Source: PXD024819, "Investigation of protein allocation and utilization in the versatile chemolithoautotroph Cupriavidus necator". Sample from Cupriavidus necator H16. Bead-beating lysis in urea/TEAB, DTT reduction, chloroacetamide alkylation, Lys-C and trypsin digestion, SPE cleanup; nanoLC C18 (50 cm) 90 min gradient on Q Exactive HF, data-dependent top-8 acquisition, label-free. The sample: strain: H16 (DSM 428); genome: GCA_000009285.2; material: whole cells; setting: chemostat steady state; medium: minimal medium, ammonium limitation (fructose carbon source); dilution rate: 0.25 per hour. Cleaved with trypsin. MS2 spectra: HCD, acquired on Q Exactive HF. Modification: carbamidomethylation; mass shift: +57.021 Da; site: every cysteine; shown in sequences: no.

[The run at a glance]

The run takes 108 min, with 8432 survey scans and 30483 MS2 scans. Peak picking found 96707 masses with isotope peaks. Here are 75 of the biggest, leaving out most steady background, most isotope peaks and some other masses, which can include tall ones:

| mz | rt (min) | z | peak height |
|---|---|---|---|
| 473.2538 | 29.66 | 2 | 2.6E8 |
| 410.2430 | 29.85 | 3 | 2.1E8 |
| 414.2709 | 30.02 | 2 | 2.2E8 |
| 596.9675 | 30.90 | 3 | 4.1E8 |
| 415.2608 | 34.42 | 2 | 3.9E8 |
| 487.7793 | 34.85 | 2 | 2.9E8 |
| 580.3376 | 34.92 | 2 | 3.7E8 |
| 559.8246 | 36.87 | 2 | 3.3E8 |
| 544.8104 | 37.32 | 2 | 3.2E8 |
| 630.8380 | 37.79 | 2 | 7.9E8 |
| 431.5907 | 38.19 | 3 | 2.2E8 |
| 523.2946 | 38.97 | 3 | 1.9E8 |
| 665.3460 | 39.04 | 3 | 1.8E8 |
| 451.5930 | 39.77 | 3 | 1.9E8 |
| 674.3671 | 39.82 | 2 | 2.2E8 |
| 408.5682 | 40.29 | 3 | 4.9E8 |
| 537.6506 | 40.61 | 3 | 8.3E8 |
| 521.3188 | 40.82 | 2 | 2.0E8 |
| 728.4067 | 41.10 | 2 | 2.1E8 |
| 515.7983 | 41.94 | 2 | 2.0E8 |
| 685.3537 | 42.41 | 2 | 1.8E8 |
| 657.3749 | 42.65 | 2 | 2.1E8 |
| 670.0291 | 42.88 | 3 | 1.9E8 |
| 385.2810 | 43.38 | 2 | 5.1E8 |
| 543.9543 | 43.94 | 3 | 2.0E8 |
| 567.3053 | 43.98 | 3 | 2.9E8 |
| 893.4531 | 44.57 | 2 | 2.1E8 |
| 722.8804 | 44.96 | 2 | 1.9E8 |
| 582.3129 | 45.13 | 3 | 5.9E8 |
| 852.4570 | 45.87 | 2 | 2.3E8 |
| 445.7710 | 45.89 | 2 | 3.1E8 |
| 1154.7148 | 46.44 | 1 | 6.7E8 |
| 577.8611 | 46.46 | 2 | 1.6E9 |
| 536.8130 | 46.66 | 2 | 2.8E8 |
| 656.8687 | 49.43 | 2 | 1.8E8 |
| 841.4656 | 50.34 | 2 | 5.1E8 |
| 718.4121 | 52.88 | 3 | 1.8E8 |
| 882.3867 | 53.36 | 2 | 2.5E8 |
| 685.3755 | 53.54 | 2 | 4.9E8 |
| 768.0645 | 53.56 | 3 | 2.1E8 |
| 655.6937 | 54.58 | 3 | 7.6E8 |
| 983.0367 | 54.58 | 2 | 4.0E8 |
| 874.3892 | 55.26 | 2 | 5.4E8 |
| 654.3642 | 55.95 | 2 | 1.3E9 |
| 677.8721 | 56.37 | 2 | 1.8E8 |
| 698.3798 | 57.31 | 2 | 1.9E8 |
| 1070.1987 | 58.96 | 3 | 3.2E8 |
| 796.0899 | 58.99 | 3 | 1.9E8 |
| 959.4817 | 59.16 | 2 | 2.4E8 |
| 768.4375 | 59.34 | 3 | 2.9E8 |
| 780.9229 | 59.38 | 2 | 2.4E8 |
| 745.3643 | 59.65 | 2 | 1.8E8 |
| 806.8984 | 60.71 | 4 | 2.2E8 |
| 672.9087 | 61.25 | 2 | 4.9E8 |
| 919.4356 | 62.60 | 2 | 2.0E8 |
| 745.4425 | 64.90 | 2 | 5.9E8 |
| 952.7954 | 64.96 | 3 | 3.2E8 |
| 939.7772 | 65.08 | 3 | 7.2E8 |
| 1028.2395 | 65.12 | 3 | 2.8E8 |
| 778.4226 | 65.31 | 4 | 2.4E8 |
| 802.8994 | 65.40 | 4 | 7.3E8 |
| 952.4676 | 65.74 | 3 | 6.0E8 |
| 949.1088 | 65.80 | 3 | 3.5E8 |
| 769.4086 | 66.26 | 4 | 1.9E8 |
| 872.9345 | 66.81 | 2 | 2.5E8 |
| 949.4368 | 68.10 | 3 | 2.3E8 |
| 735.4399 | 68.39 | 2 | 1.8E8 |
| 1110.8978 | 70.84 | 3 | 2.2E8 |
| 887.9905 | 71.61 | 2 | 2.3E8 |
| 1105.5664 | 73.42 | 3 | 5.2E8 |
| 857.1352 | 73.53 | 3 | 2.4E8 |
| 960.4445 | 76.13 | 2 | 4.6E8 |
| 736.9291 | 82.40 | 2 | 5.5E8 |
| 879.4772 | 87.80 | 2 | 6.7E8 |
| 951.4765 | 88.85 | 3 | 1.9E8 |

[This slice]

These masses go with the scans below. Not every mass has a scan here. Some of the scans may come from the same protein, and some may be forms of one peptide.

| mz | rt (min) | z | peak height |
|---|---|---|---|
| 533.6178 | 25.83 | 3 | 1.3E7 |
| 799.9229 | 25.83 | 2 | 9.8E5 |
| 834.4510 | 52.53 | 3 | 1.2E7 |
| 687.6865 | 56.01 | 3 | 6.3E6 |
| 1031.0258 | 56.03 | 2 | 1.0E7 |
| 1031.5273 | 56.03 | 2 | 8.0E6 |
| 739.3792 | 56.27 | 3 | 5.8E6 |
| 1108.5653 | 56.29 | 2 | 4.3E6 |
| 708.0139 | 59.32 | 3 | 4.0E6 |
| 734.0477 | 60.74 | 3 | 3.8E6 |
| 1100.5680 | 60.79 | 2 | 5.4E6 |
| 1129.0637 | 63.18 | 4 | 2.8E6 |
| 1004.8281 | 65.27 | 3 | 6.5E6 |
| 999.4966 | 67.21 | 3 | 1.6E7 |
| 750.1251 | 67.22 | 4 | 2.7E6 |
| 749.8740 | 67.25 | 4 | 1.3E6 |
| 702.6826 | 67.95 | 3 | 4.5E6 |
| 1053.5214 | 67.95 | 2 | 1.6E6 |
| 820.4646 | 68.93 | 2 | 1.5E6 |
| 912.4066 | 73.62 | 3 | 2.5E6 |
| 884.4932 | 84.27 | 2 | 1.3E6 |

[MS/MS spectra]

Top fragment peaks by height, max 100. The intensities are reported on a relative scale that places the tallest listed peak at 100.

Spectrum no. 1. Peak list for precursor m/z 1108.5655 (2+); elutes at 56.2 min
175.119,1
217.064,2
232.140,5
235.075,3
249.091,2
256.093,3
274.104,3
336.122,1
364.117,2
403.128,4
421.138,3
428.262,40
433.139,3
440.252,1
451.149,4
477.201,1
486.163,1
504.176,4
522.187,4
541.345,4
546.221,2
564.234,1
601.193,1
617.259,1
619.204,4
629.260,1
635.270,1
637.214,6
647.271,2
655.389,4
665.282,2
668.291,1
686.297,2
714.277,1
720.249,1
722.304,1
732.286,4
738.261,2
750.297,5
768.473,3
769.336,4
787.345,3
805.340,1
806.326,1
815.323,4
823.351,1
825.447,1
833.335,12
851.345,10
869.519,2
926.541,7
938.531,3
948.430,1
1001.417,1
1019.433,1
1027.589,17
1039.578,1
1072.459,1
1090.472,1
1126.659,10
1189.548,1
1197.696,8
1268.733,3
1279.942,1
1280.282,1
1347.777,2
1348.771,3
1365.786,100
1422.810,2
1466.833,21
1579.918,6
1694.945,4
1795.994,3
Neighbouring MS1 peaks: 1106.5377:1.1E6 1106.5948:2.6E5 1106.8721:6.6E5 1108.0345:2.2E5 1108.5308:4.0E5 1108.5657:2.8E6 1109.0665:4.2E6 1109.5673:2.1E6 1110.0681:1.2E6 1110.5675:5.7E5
Peptide matches:
- DASM[Oxidation]TDLTPAAVTGTLNIPVGR: very high
Labelled peaks: y1 = 175.119, y2 = 232.140, y4 = 428.262, y5 = 541.345, y6 = 655.389, y7 = 768.473, y8 = 869.519, y9 = 926.541, y10 = 1027.589, y11 = 1126.659, y12 = 1197.696, y13 = 1268.733, y14 = 1365.786, y15 = 1466.833, y16 = 1579.918, y17 = 1694.945, y18 = 1795.994, b3 = 274.104, b4 = 421.138, b5 = 522.187, b6 = 637.214, b7 = 750.297, b8 = 851.345, b10 = 1019.433, b11 = 1090.472, b12 = 1189.548, y14-H2O = 1347.777, y14-NH3 = 1348.771, b3-H2O = 256.093, b4-H2O = 403.128, b5-H2O = 504.176, b6-H2O = 619.204, b7-CH4SO = 686.297, b7-H2O = 732.286, b8-CH4SO = 787.345, b8-H2O = 833.335, b10-H2O = 1001.417, b11-H2O = 1072.459, a7 = 722.304, a8 = 823.351, SM[Oxidation]-H2O internal = 217.064, SM[Oxidation] internal = 235.075, M[Oxidation]T internal = 249.091, SM[Oxidation]T internal = 336.122, M[Oxidation]TD internal = 364.117, PAAVT internal = 440.252, SM[Oxidation]TD internal = 451.149, M[Oxidation]TDL internal = 477.201

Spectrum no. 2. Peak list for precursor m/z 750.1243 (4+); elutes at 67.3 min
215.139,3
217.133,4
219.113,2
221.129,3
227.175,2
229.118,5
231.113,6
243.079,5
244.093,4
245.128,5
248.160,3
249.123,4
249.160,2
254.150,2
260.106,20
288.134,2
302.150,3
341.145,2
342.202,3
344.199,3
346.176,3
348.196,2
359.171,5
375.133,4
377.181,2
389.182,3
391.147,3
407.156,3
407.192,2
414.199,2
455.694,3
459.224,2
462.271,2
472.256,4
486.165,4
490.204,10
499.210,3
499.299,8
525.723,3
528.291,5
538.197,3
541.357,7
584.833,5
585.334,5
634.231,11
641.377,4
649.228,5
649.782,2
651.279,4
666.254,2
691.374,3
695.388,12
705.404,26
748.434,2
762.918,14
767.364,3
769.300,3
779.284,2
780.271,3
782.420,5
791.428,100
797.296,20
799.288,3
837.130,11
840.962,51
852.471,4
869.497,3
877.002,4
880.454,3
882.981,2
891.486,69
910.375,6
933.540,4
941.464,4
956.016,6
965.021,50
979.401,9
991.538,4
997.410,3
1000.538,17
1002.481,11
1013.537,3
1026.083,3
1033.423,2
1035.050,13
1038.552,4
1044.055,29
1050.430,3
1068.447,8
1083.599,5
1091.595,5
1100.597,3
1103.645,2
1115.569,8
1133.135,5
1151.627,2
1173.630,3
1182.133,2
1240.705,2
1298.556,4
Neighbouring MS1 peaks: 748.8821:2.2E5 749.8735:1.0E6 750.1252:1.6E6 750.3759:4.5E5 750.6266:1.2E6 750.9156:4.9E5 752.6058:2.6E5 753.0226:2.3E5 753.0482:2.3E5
Peptide matches:
- MQMGGEYLSAFTVGDQLLWGAAEPLRR as its M+1 isotope: very high
Labelled peaks: y4 = 541.357, y8 = 869.497, y9++ = 528.291, y10++ = 584.833, y11++ = 641.377, y12++ = 705.404, y13++ = 762.918, y14++ = 791.428, y15++ = 840.962, y16++ = 891.486, y17++ = 965.021, y18++ = 1000.538, y19++ = 1044.055, y20++ = 1100.597, y21++ = 1182.133, b2 = 260.106, b3 = 391.147, b6 = 634.231, b7 = 797.296, b8 = 910.375, b9 = 997.410, b10 = 1068.447, y8-NH3 = 852.471, y9-NH3 = 1038.552, y10-NH3 = 1151.627, y14-H2O++ = 782.420, y16-NH3++ = 882.981, y17-H2O++ = 956.016, y18-H2O++ = 991.538, y19-H2O++ = 1035.050, y20-H2O++ = 1091.595, b2-NH3 = 243.079, b7-H2O = 779.284, b7-NH3 = 780.271, b9-H2O = 979.401, b10-H2O = 1050.430, b12-H2O = 1298.556, a7 = 769.300, AF internal = 219.113, FT-CO internal = 221.129, LL internal = 227.175, FT-H2O internal = 231.113, DQ internal = 244.093, FT internal = 249.123, MGGE internal = 375.133, GGEY internal = 407.156, SAFT internal = 407.192, GDQL internal = 414.199, y10++ 13C = 585.334

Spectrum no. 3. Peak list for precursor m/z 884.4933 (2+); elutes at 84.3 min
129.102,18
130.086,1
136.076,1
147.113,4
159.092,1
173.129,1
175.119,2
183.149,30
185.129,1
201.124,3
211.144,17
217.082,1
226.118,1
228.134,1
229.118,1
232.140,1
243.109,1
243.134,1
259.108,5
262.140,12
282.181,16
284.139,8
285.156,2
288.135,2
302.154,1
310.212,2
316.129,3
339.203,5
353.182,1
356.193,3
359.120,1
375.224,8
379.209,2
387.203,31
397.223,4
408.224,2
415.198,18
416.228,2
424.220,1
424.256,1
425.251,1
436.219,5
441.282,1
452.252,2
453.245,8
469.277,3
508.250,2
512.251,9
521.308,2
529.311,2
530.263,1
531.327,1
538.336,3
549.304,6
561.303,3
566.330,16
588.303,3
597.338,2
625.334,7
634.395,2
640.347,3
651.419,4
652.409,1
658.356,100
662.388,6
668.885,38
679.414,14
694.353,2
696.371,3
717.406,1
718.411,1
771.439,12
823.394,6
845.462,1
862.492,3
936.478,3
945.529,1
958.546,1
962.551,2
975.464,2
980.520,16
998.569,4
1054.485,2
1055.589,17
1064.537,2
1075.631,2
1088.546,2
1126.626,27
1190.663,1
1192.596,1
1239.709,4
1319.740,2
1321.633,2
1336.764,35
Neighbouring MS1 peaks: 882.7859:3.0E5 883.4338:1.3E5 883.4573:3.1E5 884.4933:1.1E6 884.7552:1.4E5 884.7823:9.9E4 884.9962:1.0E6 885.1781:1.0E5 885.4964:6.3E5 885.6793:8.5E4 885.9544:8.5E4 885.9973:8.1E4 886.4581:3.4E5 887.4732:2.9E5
Peptide matches:
- QFGVPLAGNLIPWIDK: very high
Labelled peaks: y1 = 147.113, y2 = 262.140, y3 = 375.224, y4 = 561.303, y5 = 658.356, y6 = 771.439, y8 = 998.569, y9 = 1055.589, y10 = 1126.626, y11 = 1239.709, y12 = 1336.764, y12++ = 668.885, y1-H2O = 129.102, y1-NH3 = 130.086, y5-H2O = 640.347, y12-NH3 = 1319.740, b2-NH3 = 259.108, b3-NH3 = 316.129, b4-NH3 = 415.198, b5-NH3 = 512.251, b6-NH3 = 625.334, b7-NH3 = 696.371, b10-NH3 = 980.520, b12-NH3 = 1190.663, PL-CO internal = 183.149, LA internal = 185.129, ID-CO internal = 201.124, PL internal = 211.144, NL internal = 228.134, ID internal = 229.118, AGN internal = 243.109, PLA internal = 282.181, PW internal = 284.139, GNL internal = 285.156, VPL internal = 310.212, PLAG internal = 339.203, LAGN internal = 356.193, IPW internal = 397.223, PLAGN internal = 453.245, PLAGNL internal = 566.330, imm W = 159.092

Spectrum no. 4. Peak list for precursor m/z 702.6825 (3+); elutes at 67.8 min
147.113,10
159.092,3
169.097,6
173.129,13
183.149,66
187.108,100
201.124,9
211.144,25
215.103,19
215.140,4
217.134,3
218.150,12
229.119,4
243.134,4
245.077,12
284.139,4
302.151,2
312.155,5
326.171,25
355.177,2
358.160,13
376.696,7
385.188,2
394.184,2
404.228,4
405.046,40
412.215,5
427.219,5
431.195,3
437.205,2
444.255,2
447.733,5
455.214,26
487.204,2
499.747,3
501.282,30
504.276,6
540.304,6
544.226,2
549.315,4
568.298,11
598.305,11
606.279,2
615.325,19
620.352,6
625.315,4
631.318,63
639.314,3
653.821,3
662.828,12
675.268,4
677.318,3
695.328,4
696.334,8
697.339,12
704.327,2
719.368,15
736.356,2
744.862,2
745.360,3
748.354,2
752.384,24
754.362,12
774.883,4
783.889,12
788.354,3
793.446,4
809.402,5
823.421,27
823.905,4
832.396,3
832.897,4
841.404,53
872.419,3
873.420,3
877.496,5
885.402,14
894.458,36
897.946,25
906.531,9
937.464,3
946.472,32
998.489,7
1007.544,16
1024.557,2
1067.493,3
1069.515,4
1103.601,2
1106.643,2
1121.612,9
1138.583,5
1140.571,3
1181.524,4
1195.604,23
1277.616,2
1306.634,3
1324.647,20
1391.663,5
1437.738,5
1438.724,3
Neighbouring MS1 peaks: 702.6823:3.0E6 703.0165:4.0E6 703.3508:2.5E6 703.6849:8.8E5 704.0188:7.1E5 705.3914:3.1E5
Peptide matches:
- DVPLDEIEGMLAAHNPWAK: very high
Labelled peaks: y1 = 147.113, y2 = 218.150, y3 = 404.228, y4 = 501.282, y5 = 615.325, y6 = 752.384, y6++ = 376.696, y7 = 823.421, y7++ = 412.215, y8 = 894.458, y8++ = 447.733, y9 = 1007.544, y9++ = 504.276, y10 = 1138.583, y11 = 1195.604, y11++ = 598.305, y12 = 1324.647, y12++ = 662.828, y13 = 1437.738, y13++ = 719.368, y14++ = 783.889, y15++ = 841.404, y16++ = 897.946, y17++ = 946.472, y17+++ = 631.318, b2 = 215.103, b3 = 312.155, y2-NH3 = 201.124, y12-H2O = 1306.634, y12-H2O++ = 653.821, y14-H2O++ = 774.883, y15-H2O++ = 832.396, y15-NH3++ = 832.897, y17-H2O++ = 937.464, a2 = 187.108, PL-CO internal = 183.149, PL internal = 211.144, EI-CO internal = 215.140, LD internal = 229.119, EI internal = 243.134, DE internal = 245.077, PW internal = 284.139, GML internal = 302.151, PLD internal = 326.171, PWA internal = 355.177, LDE internal = 358.160, AAHN internal = 394.184, IEGM internal = 431.195, PLDE internal = 455.214, DEIE internal = 487.204, PLDEI internal = 568.298, PLDEIE internal = 697.339, imm W = 159.092

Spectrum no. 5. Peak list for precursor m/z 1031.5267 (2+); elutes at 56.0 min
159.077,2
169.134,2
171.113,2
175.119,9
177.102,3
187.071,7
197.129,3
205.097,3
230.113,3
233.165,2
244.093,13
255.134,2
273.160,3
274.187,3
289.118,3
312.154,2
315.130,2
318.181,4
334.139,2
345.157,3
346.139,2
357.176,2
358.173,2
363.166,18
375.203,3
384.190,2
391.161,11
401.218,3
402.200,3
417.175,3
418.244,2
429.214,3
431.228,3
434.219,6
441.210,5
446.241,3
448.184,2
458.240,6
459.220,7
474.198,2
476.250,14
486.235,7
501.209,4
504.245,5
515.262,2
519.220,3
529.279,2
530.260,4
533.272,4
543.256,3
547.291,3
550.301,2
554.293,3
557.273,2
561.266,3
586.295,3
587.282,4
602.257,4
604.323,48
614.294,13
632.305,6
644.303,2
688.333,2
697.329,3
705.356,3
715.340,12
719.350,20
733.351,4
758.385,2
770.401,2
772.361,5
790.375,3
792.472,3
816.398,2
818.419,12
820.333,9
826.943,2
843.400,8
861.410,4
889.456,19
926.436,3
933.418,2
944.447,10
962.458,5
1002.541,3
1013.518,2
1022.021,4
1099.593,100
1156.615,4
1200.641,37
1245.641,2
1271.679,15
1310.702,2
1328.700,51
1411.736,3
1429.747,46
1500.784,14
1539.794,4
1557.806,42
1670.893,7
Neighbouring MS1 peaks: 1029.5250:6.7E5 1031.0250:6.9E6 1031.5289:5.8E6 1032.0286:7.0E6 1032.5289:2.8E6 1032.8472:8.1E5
Peptide matches:
- GEGFLGATGATPIAVDGLCVR as its M+1 isotope: very high
Labelled peaks: y1 = 175.119, y2 = 274.187, y3 = 434.219, y5 = 604.323, y6 = 719.350, y7 = 818.419, y8 = 889.456, y9 = 1002.541, y10 = 1099.593, y10++ = 550.301, y11 = 1200.641, y12 = 1271.679, y13 = 1328.700, y14 = 1429.747, y15 = 1500.784, y16 = 1557.806, y17 = 1670.893, b2 = 187.071, b3 = 244.093, b4 = 391.161, b5 = 504.245, b6 = 561.266, b7 = 632.305, b8 = 733.351, b9 = 790.375, b10 = 861.410, b11 = 962.458, y14-H2O = 1411.736, y16-H2O = 1539.794, y16-H2O++ = 770.401, y17-H2O++ = 826.943, b5-H2O = 486.235, b6-H2O = 543.256, b7-H2O = 614.294, b8-H2O = 715.340, b9-H2O = 772.361, b10-H2O = 843.400, b11-H2O = 944.447, a2 = 159.077, a4 = 363.166, a5 = 476.250, a6 = 533.272, a8 = 705.356, prec-H2O++ = 1022.021, LG internal = 171.113, GF-CO internal = 177.102, GF internal = 205.097, GAT internal = 230.113, GFL internal = 318.181, EGF internal = 334.139, GFLG internal = 375.203

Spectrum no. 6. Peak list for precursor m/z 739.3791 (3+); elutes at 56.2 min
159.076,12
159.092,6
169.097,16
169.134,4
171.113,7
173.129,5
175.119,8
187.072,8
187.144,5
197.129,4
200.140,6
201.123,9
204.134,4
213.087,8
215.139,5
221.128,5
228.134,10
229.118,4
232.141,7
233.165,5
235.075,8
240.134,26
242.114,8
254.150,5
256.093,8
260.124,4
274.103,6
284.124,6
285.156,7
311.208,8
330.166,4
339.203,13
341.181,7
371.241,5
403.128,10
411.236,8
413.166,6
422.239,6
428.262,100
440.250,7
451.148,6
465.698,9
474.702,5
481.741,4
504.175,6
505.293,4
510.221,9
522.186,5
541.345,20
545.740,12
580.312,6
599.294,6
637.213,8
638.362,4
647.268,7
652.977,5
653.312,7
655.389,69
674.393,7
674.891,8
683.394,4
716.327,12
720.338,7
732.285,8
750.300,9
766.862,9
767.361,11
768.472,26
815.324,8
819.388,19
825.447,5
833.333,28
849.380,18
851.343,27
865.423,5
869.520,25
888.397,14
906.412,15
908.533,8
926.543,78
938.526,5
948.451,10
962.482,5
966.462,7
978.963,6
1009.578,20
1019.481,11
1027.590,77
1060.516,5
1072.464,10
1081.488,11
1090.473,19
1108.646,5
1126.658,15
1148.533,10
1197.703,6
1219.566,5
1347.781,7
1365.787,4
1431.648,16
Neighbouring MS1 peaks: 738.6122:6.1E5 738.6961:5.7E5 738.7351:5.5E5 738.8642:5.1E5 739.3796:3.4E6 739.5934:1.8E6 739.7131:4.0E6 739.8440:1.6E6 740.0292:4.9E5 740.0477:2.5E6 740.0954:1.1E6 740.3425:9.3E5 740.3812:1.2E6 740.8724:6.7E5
Same neutral mass as scan 1, in a different charge state and at about the same time. Recurring here: that scan's y6, y7, y8, y9, y10, y11, y12 and y14.
Peptide matches:
- DASM[Oxidation]TDLTPAAVTGTLNIPVGR: very high
Labelled peaks: y1 = 175.119, y2 = 232.141, y4 = 428.262, y5 = 541.345, y6 = 655.389, y7 = 768.472, y8 = 869.520, y9 = 926.543, y10 = 1027.590, y11 = 1126.658, y12 = 1197.703, y14 = 1365.787, y14++ = 683.394, b2 = 187.072, b3 = 274.103, b5 = 522.186, b6 = 637.213, b7 = 750.300, b8 = 851.343, b11 = 1090.473, y4-NH3 = 411.236, y6-NH3 = 638.362, y9-H2O = 908.533, y10-H2O = 1009.578, y10-H2O++ = 505.293, y11-H2O = 1108.646, y14-H2O = 1347.781, y14-H2O++ = 674.393, b3-H2O = 256.093, b4-H2O = 403.128, b5-H2O = 504.175, b7-H2O = 732.285, b8-H2O = 833.333, b11-H2O = 1072.464, a2 = 159.076, PA internal = 169.097, PV-CO internal = 169.134, VT-CO internal = 173.129, LT-CO internal = 187.144, PV internal = 197.129, LN-CO internal = 200.140, VT internal = 201.123, LT internal = 215.139, LN internal = 228.134, DL internal = 229.118, SM[Oxidation] internal = 235.075, PAA internal = 240.134, TGT-H2O internal = 242.114, PVG internal = 254.150, TGT internal = 260.124, TDL internal = 330.166, PAAV internal = 339.203, TPAA internal = 341.181, PAAVT internal = 440.250, SM[Oxidation]TD internal = 451.148, y14-H2O++ 13C = 674.891
Apparently also in the isolation window: GLNLDFPLSEDMK (2+), giving b2 = 171.113, b3 = 285.156, y7 = 819.388, y8 = 966.462, y9 = 1081.488

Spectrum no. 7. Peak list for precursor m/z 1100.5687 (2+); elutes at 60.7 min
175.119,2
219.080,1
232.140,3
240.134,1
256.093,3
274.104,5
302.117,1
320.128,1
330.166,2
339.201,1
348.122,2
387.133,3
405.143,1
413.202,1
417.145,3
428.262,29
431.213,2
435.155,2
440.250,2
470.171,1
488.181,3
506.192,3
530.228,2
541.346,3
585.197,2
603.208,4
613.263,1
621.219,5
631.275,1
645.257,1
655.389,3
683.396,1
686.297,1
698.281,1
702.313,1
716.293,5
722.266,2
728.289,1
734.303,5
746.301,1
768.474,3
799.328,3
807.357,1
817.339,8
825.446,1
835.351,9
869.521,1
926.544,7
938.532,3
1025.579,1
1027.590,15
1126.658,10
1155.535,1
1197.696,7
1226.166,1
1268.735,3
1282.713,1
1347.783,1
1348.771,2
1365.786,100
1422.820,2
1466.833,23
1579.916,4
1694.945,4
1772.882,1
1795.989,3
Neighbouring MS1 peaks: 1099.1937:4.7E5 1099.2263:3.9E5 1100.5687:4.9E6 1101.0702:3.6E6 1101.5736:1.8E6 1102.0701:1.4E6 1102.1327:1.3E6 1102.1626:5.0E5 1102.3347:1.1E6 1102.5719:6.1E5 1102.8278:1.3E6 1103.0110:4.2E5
Against scan 6, this peptide measures about 15.99 Da lighter. The peaks in common include that scan's y7, y8, y9, y10, y11, y12, y14 and y14++. Moved by the same mass: that scan's b5 to 506.192, b6 to 621.219, b7 to 734.303, b8 to 835.351.
Peptide matches:
- DASMTDLTPAAVTGTLNIPVGR: very high
Labelled peaks: y1 = 175.119, y2 = 232.140, y4 = 428.262, y5 = 541.346, y6 = 655.389, y7 = 768.474, y8 = 869.521, y9 = 926.544, y10 = 1027.590, y11 = 1126.658, y12 = 1197.696, y13 = 1268.735, y14 = 1365.786, y14++ = 683.396, y15 = 1466.833, y16 = 1579.916, y17 = 1694.945, y18 = 1795.989, b3 = 274.104, b4 = 405.143, b5 = 506.192, b6 = 621.219, b7 = 734.303, b8 = 835.351, b18 = 1772.882, y14-H2O = 1347.783, y14-NH3 = 1348.771, b3-H2O = 256.093, b4-H2O = 387.133, b5-H2O = 488.181, b6-H2O = 603.208, b7-H2O = 716.293, b8-H2O = 817.339, b12-H2O = 1155.535, a8 = 807.357, SM internal = 219.080, PAA internal = 240.134, SMT-H2O internal = 302.117, SMT internal = 320.128, TDL internal = 330.166, PAAV internal = 339.201, MTD internal = 348.122, TDLT internal = 431.213, SMTD internal = 435.155, PAAVT internal = 440.250

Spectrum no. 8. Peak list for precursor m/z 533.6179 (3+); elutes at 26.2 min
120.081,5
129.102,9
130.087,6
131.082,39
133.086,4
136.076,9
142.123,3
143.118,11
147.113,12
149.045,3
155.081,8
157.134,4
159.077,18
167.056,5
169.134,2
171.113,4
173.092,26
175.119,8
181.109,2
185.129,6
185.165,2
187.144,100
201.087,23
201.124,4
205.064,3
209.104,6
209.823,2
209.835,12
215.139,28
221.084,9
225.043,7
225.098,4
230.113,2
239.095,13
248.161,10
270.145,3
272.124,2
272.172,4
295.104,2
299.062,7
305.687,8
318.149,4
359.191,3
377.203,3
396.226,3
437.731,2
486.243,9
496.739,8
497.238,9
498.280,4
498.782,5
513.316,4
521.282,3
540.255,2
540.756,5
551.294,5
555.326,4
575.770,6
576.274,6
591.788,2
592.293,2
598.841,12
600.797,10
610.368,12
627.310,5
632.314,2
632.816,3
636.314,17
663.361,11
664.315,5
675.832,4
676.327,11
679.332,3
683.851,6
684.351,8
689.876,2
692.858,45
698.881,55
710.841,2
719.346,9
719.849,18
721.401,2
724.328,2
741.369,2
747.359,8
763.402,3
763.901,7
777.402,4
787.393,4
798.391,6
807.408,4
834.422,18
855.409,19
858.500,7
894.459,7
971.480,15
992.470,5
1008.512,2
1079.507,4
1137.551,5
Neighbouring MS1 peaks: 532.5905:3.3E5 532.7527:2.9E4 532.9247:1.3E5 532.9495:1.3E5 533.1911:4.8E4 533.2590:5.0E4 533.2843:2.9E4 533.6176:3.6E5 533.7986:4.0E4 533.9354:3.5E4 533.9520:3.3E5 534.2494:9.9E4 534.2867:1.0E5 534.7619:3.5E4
Peptide matches:
- TILATQHGLSAEETK: very high
Labelled peaks: y1 = 147.113, y2 = 248.161, y3 = 377.203, y6 = 664.315, y7 = 777.402, y8 = 834.422, y9 = 971.480, y9++ = 486.243, y11++ = 600.797, y12++ = 636.314, y13++ = 692.858, b2 = 215.139, y1-H2O = 129.102, y1-NH3 = 130.087, y3-H2O = 359.191, y11-H2O++ = 591.788, y12-H2O++ = 627.310, y13-H2O++ = 683.851, y13-NH3++ = 684.351, a2 = 187.144, y11-H2O++ 13C = 592.293
Apparently also in the isolation window: SASSLASHGGGYFQAR (3+), giving b2 = 159.077, y1 = 175.119, y4 = 521.282, y6 = 741.369, y7 = 798.391, y8 = 855.409, y9 = 992.470, y10 = 1079.507

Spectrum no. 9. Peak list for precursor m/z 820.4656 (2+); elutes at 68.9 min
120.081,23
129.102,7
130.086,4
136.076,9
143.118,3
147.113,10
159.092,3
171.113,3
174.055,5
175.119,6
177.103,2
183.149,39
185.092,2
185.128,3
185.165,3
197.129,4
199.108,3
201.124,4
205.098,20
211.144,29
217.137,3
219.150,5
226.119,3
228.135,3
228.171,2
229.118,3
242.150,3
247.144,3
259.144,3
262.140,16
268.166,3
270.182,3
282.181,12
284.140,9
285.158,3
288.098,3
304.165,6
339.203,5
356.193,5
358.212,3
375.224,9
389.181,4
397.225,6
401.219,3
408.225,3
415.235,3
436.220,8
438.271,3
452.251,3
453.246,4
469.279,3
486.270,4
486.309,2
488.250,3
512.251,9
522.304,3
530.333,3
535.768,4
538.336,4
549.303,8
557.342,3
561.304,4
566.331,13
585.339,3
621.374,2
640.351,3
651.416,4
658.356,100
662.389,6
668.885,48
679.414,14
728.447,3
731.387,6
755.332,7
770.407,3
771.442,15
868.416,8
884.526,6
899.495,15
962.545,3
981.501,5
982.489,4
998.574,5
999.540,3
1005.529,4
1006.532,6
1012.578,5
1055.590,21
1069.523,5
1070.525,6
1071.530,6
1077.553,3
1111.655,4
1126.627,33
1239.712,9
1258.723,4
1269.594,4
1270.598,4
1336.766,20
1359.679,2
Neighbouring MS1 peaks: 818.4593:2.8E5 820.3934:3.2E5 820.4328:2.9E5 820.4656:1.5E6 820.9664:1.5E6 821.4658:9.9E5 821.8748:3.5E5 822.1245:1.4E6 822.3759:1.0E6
Compared with scan 3, this peptide measures about 128.06 Da lighter. The peaks in common include scan 3's y5, y6, y8, y9, y10, y11, y12 and y12++.
Peptide matches:
- FGVPLAGNLIPWIDK: very high
Labelled peaks: y1 = 147.113, y2 = 262.140, y3 = 375.224, y4 = 561.304, y5 = 658.356, y6 = 771.442, y7 = 884.526, y8 = 998.574, y9 = 1055.590, y10 = 1126.627, y11 = 1239.712, y12 = 1336.766, y12++ = 668.885, b2 = 205.098, b3 = 304.165, b4 = 401.219, b6 = 585.339, y1-H2O = 129.102, y1-NH3 = 130.086, y5-H2O = 640.351, a2 = 177.103, a6 = 557.342, PL-CO internal = 183.149, LA internal = 185.128, VP internal = 197.129, ID-CO internal = 201.124, PL internal = 211.144, NL internal = 228.135, ID internal = 229.118, LAG internal = 242.150, PLA internal = 282.181, PW internal = 284.140, GNL internal = 285.158, PLAG internal = 339.203, LAGN internal = 356.193, IPW internal = 397.225, NLIP internal = 438.271, PLAGN internal = 453.246, PWID internal = 512.251, PLAGNL internal = 566.331, imm F = 120.081, imm W = 159.092

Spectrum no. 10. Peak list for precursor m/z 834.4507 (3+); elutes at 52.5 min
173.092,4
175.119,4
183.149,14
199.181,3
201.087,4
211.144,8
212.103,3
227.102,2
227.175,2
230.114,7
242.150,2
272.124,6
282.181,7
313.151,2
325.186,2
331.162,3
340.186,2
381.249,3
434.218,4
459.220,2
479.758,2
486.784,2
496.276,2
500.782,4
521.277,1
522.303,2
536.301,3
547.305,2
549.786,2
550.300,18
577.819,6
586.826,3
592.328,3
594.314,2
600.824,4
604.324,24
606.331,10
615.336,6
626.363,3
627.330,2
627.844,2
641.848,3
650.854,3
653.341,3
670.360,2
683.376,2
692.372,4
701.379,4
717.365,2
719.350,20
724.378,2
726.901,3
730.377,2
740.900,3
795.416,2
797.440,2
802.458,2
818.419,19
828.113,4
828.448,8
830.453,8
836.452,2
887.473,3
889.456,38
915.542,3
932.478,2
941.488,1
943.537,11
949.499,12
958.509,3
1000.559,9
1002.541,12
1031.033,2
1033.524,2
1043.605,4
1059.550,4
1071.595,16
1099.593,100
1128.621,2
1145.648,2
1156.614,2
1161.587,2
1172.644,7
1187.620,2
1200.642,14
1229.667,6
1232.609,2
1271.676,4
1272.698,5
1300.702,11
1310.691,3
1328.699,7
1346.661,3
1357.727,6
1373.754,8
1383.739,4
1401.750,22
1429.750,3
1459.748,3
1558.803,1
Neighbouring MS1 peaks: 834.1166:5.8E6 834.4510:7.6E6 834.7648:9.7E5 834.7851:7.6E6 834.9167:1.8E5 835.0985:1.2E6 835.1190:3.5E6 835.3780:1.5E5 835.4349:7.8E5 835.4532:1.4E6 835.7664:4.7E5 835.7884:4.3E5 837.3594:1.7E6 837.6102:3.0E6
Peptide matches:
- ILGRGEGFLGATGATPIAVDGLCVR as its M+1 isotope: very high
Labelled peaks: y1 = 175.119, y3 = 434.218, y4 = 547.305, y5 = 604.324, y6 = 719.350, y7 = 818.419, y8 = 889.456, y9 = 1002.541, y10 = 1099.593, y10++ = 550.300, y11 = 1200.642, y11++ = 600.824, y12 = 1271.676, y13 = 1328.699, y14 = 1429.750, y21++ = 1031.033, b2 = 227.175, b6 = 626.363, b8 = 830.453, b9 = 943.537, b10 = 1000.559, b10++ = 500.782, b11 = 1071.595, b11++ = 536.301, b12 = 1172.644, b12++ = 586.826, b13 = 1229.667, b13++ = 615.336, b14 = 1300.702, b14++ = 650.854, b15 = 1401.750, b15++ = 701.379, y13-H2O = 1310.691, b12-H2O++ = 577.819, b13-H2O++ = 606.331, b14-H2O++ = 641.848, b15-H2O = 1383.739, b15-H2O++ = 692.372, b16-H2O++ = 740.900, b17-H2O++ = 797.440, a2 = 199.181, a8 = 802.458, a9 = 915.542, a11 = 1043.605, a15 = 1373.754, prec-H2O+++ = 828.113, prec-NH3+++ = 828.448, AT internal = 173.092, PI-CO internal = 183.149, PI internal = 211.144, GAT-H2O internal = 212.103, GAT internal = 230.114, LGA internal = 242.150, VDG internal = 272.124, PIA internal = 282.181, TGAT internal = 331.162, PIAV internal = 381.249, PIAVD internal = 496.276

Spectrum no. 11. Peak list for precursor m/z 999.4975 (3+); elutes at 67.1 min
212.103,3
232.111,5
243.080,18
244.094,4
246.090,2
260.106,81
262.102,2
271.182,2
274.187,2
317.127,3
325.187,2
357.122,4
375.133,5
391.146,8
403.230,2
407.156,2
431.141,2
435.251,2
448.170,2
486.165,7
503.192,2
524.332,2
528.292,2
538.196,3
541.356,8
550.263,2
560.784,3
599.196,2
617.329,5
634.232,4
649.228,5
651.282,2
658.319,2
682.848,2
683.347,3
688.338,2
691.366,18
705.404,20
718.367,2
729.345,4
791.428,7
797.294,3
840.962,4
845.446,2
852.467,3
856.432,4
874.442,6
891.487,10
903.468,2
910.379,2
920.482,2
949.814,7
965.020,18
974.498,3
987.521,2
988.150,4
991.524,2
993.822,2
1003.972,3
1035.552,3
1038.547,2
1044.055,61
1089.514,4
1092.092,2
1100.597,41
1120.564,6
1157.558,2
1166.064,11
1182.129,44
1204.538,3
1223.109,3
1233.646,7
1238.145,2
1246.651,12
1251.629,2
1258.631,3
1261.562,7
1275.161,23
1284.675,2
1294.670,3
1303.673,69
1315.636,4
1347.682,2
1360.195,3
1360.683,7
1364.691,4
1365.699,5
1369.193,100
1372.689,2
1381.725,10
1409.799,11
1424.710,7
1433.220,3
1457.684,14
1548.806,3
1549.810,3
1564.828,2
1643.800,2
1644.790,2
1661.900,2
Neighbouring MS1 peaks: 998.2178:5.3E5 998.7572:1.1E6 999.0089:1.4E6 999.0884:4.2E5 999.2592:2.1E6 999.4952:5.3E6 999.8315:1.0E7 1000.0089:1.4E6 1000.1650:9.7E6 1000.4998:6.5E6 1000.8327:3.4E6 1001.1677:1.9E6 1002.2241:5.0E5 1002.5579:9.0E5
Peptide matches:
- MQMGGEYLSAFTVGDQLLWGAAEPLRR: very high
Labelled peaks: y4 = 541.356, y4++ = 271.182, y8++ = 435.251, y9++ = 528.292, y12 = 1409.799, y12++ = 705.404, y14++ = 791.428, y15++ = 840.962, y16++ = 891.487, y17++ = 965.020, y19++ = 1044.055, y20++ = 1100.597, y21++ = 1182.129, y22++ = 1246.651, y23++ = 1275.161, y24++ = 1303.673, y25++ = 1369.193, y26++ = 1433.220, b2 = 260.106, b3 = 391.146, b4 = 448.170, b6 = 634.232, b7 = 797.294, b8 = 910.379, y4-NH3 = 524.332, y8-NH3 = 852.467, y9-NH3 = 1038.547, y14-NH3 = 1564.828, y20-NH3++ = 1092.092, y22-NH3++ = 1238.145, y24-H2O++ = 1294.670, y25-H2O++ = 1360.195, y25-NH3++ = 1360.683, y26-NH3++ = 1424.710, b2-NH3 = 243.080, b4-NH3 = 431.141, a2 = 232.111, prec-NH3+++ = 993.822, DQ internal = 244.094, MGG internal = 246.090, QMG internal = 317.127, MGGE internal = 375.133, GGEY internal = 407.156

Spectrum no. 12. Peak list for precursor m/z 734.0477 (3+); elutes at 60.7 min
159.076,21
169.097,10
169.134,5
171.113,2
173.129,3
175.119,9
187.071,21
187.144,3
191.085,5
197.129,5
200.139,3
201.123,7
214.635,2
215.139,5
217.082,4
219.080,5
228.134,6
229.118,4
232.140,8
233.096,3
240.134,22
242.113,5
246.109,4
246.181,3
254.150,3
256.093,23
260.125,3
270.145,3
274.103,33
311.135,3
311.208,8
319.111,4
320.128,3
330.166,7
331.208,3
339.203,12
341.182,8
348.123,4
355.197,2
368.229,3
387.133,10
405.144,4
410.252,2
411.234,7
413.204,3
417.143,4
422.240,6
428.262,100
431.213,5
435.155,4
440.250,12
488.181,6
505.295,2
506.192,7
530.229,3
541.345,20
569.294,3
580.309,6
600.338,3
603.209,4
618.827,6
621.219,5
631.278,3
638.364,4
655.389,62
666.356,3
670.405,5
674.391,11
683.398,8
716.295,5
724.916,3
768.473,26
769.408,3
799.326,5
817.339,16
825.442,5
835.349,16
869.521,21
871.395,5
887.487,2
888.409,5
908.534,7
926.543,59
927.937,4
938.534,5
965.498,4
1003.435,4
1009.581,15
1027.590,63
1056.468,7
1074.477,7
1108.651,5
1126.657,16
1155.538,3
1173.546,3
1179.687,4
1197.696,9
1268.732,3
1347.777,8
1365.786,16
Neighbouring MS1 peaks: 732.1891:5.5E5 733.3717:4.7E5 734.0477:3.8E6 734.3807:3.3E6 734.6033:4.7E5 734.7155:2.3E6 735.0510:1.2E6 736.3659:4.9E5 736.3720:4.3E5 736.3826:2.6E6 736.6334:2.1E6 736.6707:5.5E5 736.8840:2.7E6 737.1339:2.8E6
The same neutral mass as scan 7, in a different charge state and at about the same time. Shared peaks include that scan's y8, y9, y10, y11, y12, y13, y14 and y14++.
Peptide matches:
- DASMTDLTPAAVTGTLNIPVGR: very high
Labelled peaks: y1 = 175.119, y2 = 232.140, y3 = 331.208, y4 = 428.262, y4++ = 214.635, y5 = 541.345, y6 = 655.389, y7 = 768.473, y8 = 869.521, y9 = 926.543, y10 = 1027.590, y11 = 1126.657, y12 = 1197.696, y13 = 1268.732, y14 = 1365.786, y14++ = 683.398, b2 = 187.071, b3 = 274.103, b4 = 405.144, b5 = 506.192, b6 = 621.219, b8 = 835.349, b10 = 1003.435, b11 = 1074.477, b12 = 1173.546, y4-H2O = 410.252, y4-NH3 = 411.234, y6-NH3 = 638.364, y9-H2O = 908.534, y10-H2O = 1009.581, y10-H2O++ = 505.295, y11-H2O = 1108.651, y12-H2O = 1179.687, y14-H2O = 1347.777, y14-H2O++ = 674.391, y15-H2O++ = 724.916, b3-H2O = 256.093, b4-H2O = 387.133, b5-H2O = 488.181, b6-H2O = 603.209, b7-H2O = 716.295, b8-H2O = 817.339, b11-H2O = 1056.468, b12-H2O = 1155.538, a2 = 159.076, a3 = 246.109, PA internal = 169.097, PV-CO internal = 169.134, AV internal = 171.113, VT-CO internal = 173.129, LT-CO internal = 187.144, SM-CO internal = 191.085, PV internal = 197.129, LN-CO internal = 200.139, VT internal = 201.123, LT internal = 215.139, TD internal = 217.082, SM internal = 219.080, LN internal = 228.134, DL internal = 229.118, MT internal = 233.096, PAA internal = 240.134, TGT-H2O internal = 242.113, PVG internal = 254.150, TGT internal = 260.125, TPA internal = 270.145, SMT internal = 320.128, TDL internal = 330.166, PAAV internal = 339.203, TPAA internal = 341.182, MTD internal = 348.123, TDLT internal = 431.213, SMTD internal = 435.155, PAAVT internal = 440.250

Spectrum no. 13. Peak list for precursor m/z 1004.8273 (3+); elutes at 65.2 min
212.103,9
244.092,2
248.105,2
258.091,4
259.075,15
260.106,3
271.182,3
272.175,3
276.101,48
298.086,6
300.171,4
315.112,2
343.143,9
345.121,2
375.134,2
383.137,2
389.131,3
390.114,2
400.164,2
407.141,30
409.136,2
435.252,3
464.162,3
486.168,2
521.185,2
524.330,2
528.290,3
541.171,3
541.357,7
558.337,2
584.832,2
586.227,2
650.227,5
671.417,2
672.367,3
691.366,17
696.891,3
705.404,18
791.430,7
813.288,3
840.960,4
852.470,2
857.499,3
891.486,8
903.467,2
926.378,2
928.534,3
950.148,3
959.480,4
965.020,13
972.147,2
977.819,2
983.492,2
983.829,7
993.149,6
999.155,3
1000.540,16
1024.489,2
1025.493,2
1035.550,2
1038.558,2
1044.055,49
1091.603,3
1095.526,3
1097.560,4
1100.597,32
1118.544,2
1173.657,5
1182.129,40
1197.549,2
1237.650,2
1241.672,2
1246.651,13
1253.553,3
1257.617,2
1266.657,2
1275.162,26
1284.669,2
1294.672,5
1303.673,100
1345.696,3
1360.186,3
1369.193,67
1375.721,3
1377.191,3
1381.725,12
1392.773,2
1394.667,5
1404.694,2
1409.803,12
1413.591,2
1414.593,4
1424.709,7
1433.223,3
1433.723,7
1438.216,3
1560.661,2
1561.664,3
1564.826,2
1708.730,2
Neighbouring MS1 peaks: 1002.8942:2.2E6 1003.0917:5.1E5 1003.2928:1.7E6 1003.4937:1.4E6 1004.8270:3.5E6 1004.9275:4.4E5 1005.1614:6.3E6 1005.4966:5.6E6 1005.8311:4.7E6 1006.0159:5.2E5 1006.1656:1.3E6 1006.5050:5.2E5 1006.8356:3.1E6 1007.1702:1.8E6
Relative to scan 11, this peptide measures about 15.99 Da heavier. The peaks in common include that scan's y19++, y20++, y21++, y22++, y23++, y24++, y25++ and y26++. Shifted by that mass: that scan's b2 to 276.101, b3 to 407.141, b4 to 464.162, b6 to 650.227, b7 to 813.288.
Peptide matches:
- M[Oxidation]QMGGEYLSAFTVGDQLLWGAAEPLRR: very high
Labelled peaks: y4 = 541.357, y4++ = 271.182, y8++ = 435.252, y9++ = 528.290, y10++ = 584.832, y12 = 1409.803, y12++ = 705.404, y14++ = 791.430, y15++ = 840.960, y16++ = 891.486, y17++ = 965.020, y18++ = 1000.540, y19++ = 1044.055, y20++ = 1100.597, y21++ = 1182.129, y22++ = 1246.651, y23++ = 1275.162, y24++ = 1303.673, y25++ = 1369.193, y26++ = 1433.223, b2 = 276.101, b3 = 407.141, b4 = 464.162, b5 = 521.185, b6 = 650.227, b7 = 813.288, b8 = 926.378, y4-NH3 = 524.330, y8-NH3 = 852.470, y9-NH3 = 1038.558, y12-NH3 = 1392.773, y12-NH3++ = 696.891, y14-NH3 = 1564.826, y19-NH3++ = 1035.550, y22-H2O++ = 1237.650, y23-NH3++ = 1266.657, y24-H2O++ = 1294.672, y25-H2O++ = 1360.186, y26-NH3++ = 1424.709, b2-CH4SO = 212.103, b2-H2O = 258.091, b2-NH3 = 259.075, b3-CH4SO = 343.143, b3-H2O = 389.131, b3-NH3 = 390.114, b4-CH4SO = 400.164, b6-CH4SO = 586.227, b13-NH3 = 1414.593, a2 = 248.105, prec-CH4SO+++ = 983.492, prec-NH3+++ = 999.155, DQ internal = 244.092, QM internal = 260.106, LW-CO internal = 272.175, LW internal = 300.171, MGGE internal = 375.134, prec-CH4SO+++ 13C = 983.829, y26++ 13C = 1433.723

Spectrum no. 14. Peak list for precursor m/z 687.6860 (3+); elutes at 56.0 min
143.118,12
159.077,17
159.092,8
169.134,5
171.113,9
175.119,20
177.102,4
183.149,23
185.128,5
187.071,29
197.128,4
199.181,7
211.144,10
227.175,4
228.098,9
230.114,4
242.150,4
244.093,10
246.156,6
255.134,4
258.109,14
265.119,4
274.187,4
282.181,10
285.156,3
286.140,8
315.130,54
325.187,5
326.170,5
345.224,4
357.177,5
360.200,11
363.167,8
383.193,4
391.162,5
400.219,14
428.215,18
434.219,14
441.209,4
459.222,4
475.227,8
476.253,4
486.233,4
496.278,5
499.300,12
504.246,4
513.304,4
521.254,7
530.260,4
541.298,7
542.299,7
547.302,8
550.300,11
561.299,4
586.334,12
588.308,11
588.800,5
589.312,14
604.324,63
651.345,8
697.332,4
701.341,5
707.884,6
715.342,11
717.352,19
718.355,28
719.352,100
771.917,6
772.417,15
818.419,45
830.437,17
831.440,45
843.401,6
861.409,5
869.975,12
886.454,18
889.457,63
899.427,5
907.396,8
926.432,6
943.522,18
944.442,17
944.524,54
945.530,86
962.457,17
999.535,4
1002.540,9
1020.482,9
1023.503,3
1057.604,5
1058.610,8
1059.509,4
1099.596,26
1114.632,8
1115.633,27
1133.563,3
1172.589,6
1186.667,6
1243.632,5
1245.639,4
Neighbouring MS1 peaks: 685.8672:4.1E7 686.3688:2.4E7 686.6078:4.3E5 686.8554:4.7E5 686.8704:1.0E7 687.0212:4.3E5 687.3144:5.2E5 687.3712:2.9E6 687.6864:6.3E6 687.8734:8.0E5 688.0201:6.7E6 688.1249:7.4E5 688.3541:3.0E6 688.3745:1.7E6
Peptide matches:
- GEGFLGATGATPIAVDGLCVR: very high
Labelled peaks: y1 = 175.119, y2 = 274.187, y3 = 434.219, y4 = 547.302, y5 = 604.324, y6 = 719.352, y7 = 818.419, y8 = 889.457, y9 = 1002.540, y10 = 1099.596, y10++ = 550.300, b2 = 187.071, b3 = 244.093, b4 = 391.162, b5 = 504.246, b10 = 861.409, b11 = 962.457, b12 = 1059.509, b13 = 1172.589, b14 = 1243.632, y6-H2O = 701.341, y10-H2O++ = 541.298, b5-H2O = 486.233, b8-H2O = 715.342, b10-H2O = 843.401, b11-H2O = 944.442, a2 = 159.077, a4 = 363.167, a5 = 476.253, GAT internal = 230.114, LGA internal = 242.150, PIA internal = 282.181, AVD internal = 286.140, PIAVD internal = 496.278

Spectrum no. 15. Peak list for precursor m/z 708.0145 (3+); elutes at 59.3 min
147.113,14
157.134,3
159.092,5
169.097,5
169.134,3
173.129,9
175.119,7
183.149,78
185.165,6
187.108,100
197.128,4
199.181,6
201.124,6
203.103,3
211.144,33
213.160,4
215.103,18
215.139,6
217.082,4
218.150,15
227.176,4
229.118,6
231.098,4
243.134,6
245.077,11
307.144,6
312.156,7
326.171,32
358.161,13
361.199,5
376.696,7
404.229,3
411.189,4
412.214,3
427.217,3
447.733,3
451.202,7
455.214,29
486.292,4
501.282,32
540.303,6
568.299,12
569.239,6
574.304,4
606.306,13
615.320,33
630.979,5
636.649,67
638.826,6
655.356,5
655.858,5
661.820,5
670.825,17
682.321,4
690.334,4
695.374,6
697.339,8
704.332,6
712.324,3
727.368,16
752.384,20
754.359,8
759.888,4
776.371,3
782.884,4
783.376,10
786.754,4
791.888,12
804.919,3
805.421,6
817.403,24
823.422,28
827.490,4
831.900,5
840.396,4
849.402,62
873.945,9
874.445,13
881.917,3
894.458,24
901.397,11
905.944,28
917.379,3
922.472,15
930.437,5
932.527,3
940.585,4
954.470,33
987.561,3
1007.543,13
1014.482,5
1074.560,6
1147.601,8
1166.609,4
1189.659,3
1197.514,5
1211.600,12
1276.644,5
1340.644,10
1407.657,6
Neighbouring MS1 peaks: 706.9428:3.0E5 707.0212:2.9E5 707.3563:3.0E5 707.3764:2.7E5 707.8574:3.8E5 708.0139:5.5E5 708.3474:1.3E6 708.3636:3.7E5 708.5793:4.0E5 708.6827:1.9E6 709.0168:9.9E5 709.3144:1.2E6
Relative to scan 4, this peptide measures about 16.00 Da heavier. Recurring here: that scan's y5, y6, y6++, y7, y7++, y8, y8++ and y9. Moved by the same mass, divided by the ion's charge: scan 4's y11 to 1211.600, y11++ to 606.306, y12 to 1340.644, y12++ to 670.825, y13++ to 727.368.
Peptide matches:
- DVPLDEIEGM[Oxidation]LAAHNPWAK: very high
Labelled peaks: y1 = 147.113, y2 = 218.150, y3 = 404.229, y4 = 501.282, y5 = 615.320, y6 = 752.384, y6++ = 376.696, y7 = 823.422, y7++ = 412.214, y8 = 894.458, y8++ = 447.733, y9 = 1007.543, y11 = 1211.600, y11++ = 606.306, y12 = 1340.644, y12++ = 670.825, y13++ = 727.368, y14++ = 791.888, y15++ = 849.402, y16++ = 905.944, y17++ = 954.470, y17+++ = 636.649, b2 = 215.103, b3 = 312.156, b14++ = 754.359, y2-NH3 = 201.124, y11-CH4SO = 1147.601, y11-CH4SO++ = 574.304, y12-CH4SO = 1276.644, y12-CH4SO++ = 638.826, y12-H2O++ = 661.820, y14-CH4SO++ = 759.888, y14-H2O++ = 782.884, y14-NH3++ = 783.376, y15-CH4SO++ = 817.403, y15-H2O++ = 840.396, y16-CH4SO++ = 873.945, y17-CH4SO++ = 922.472, a2 = 187.108, VP-CO internal = 169.134, PL-CO internal = 183.149, VP internal = 197.128, PL internal = 211.144, EI-CO internal = 215.139, DE-CO internal = 217.082, LD internal = 229.118, EI internal = 243.134, DE internal = 245.077, PLD internal = 326.171, LDE internal = 358.161, PLDE internal = 455.214, PLDEI internal = 568.299, PLDEIE internal = 697.339, imm W = 159.092, y16-CH4SO++ 13C = 874.445

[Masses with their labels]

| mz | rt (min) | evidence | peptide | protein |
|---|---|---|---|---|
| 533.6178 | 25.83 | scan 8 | TILATQHGLSAEETK | asd |
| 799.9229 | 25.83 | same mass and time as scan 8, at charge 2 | TILATQHGLSAEETK | asd |
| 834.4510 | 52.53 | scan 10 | ILGRGEGFLGATGATPIAVDGLCVR as its M+1 isotope | asd |
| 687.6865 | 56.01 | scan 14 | GEGFLGATGATPIAVDGLCVR | asd |
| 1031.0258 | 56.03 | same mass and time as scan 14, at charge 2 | GEGFLGATGATPIAVDGLCVR | asd |
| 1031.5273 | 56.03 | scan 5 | GEGFLGATGATPIAVDGLCVR as its M+1 isotope | asd |
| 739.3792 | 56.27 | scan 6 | DASM[Oxidation]TDLTPAAVTGTLNIPVGR | asd |
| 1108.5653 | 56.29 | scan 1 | DASM[Oxidation]TDLTPAAVTGTLNIPVGR | asd |
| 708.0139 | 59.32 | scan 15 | DVPLDEIEGM[Oxidation]LAAHNPWAK | asd |
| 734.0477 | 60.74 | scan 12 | DASMTDLTPAAVTGTLNIPVGR | asd |
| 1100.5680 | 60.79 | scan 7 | DASMTDLTPAAVTGTLNIPVGR | asd |
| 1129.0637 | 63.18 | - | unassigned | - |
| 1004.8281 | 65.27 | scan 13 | M[Oxidation]QMGGEYLSAFTVGDQLLWGAAEPLRR | asd |
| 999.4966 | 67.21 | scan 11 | MQMGGEYLSAFTVGDQLLWGAAEPLRR | asd |
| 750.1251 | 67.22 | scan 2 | MQMGGEYLSAFTVGDQLLWGAAEPLRR as its M+1 isotope | asd |
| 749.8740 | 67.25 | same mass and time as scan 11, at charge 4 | MQMGGEYLSAFTVGDQLLWGAAEPLRR | asd |
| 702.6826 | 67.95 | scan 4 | DVPLDEIEGMLAAHNPWAK | asd |
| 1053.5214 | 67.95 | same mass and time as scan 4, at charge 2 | DVPLDEIEGMLAAHNPWAK | asd |
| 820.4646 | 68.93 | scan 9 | FGVPLAGNLIPWIDK | asd |
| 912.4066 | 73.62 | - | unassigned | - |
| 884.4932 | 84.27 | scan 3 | QFGVPLAGNLIPWIDK | asd |

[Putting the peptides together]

- Scans 1, 2, 3, 4, 5, 6, 7, 8, 9, 10, 11, 12, 13, 14 and 15: 8 peptides of Aspartate-semialdehyde dehydrogenase (asd, Q0K8H1). These scans cover residues 202-232, 252-276, 294-312, 319-340 and 344-370 of its 378 residues.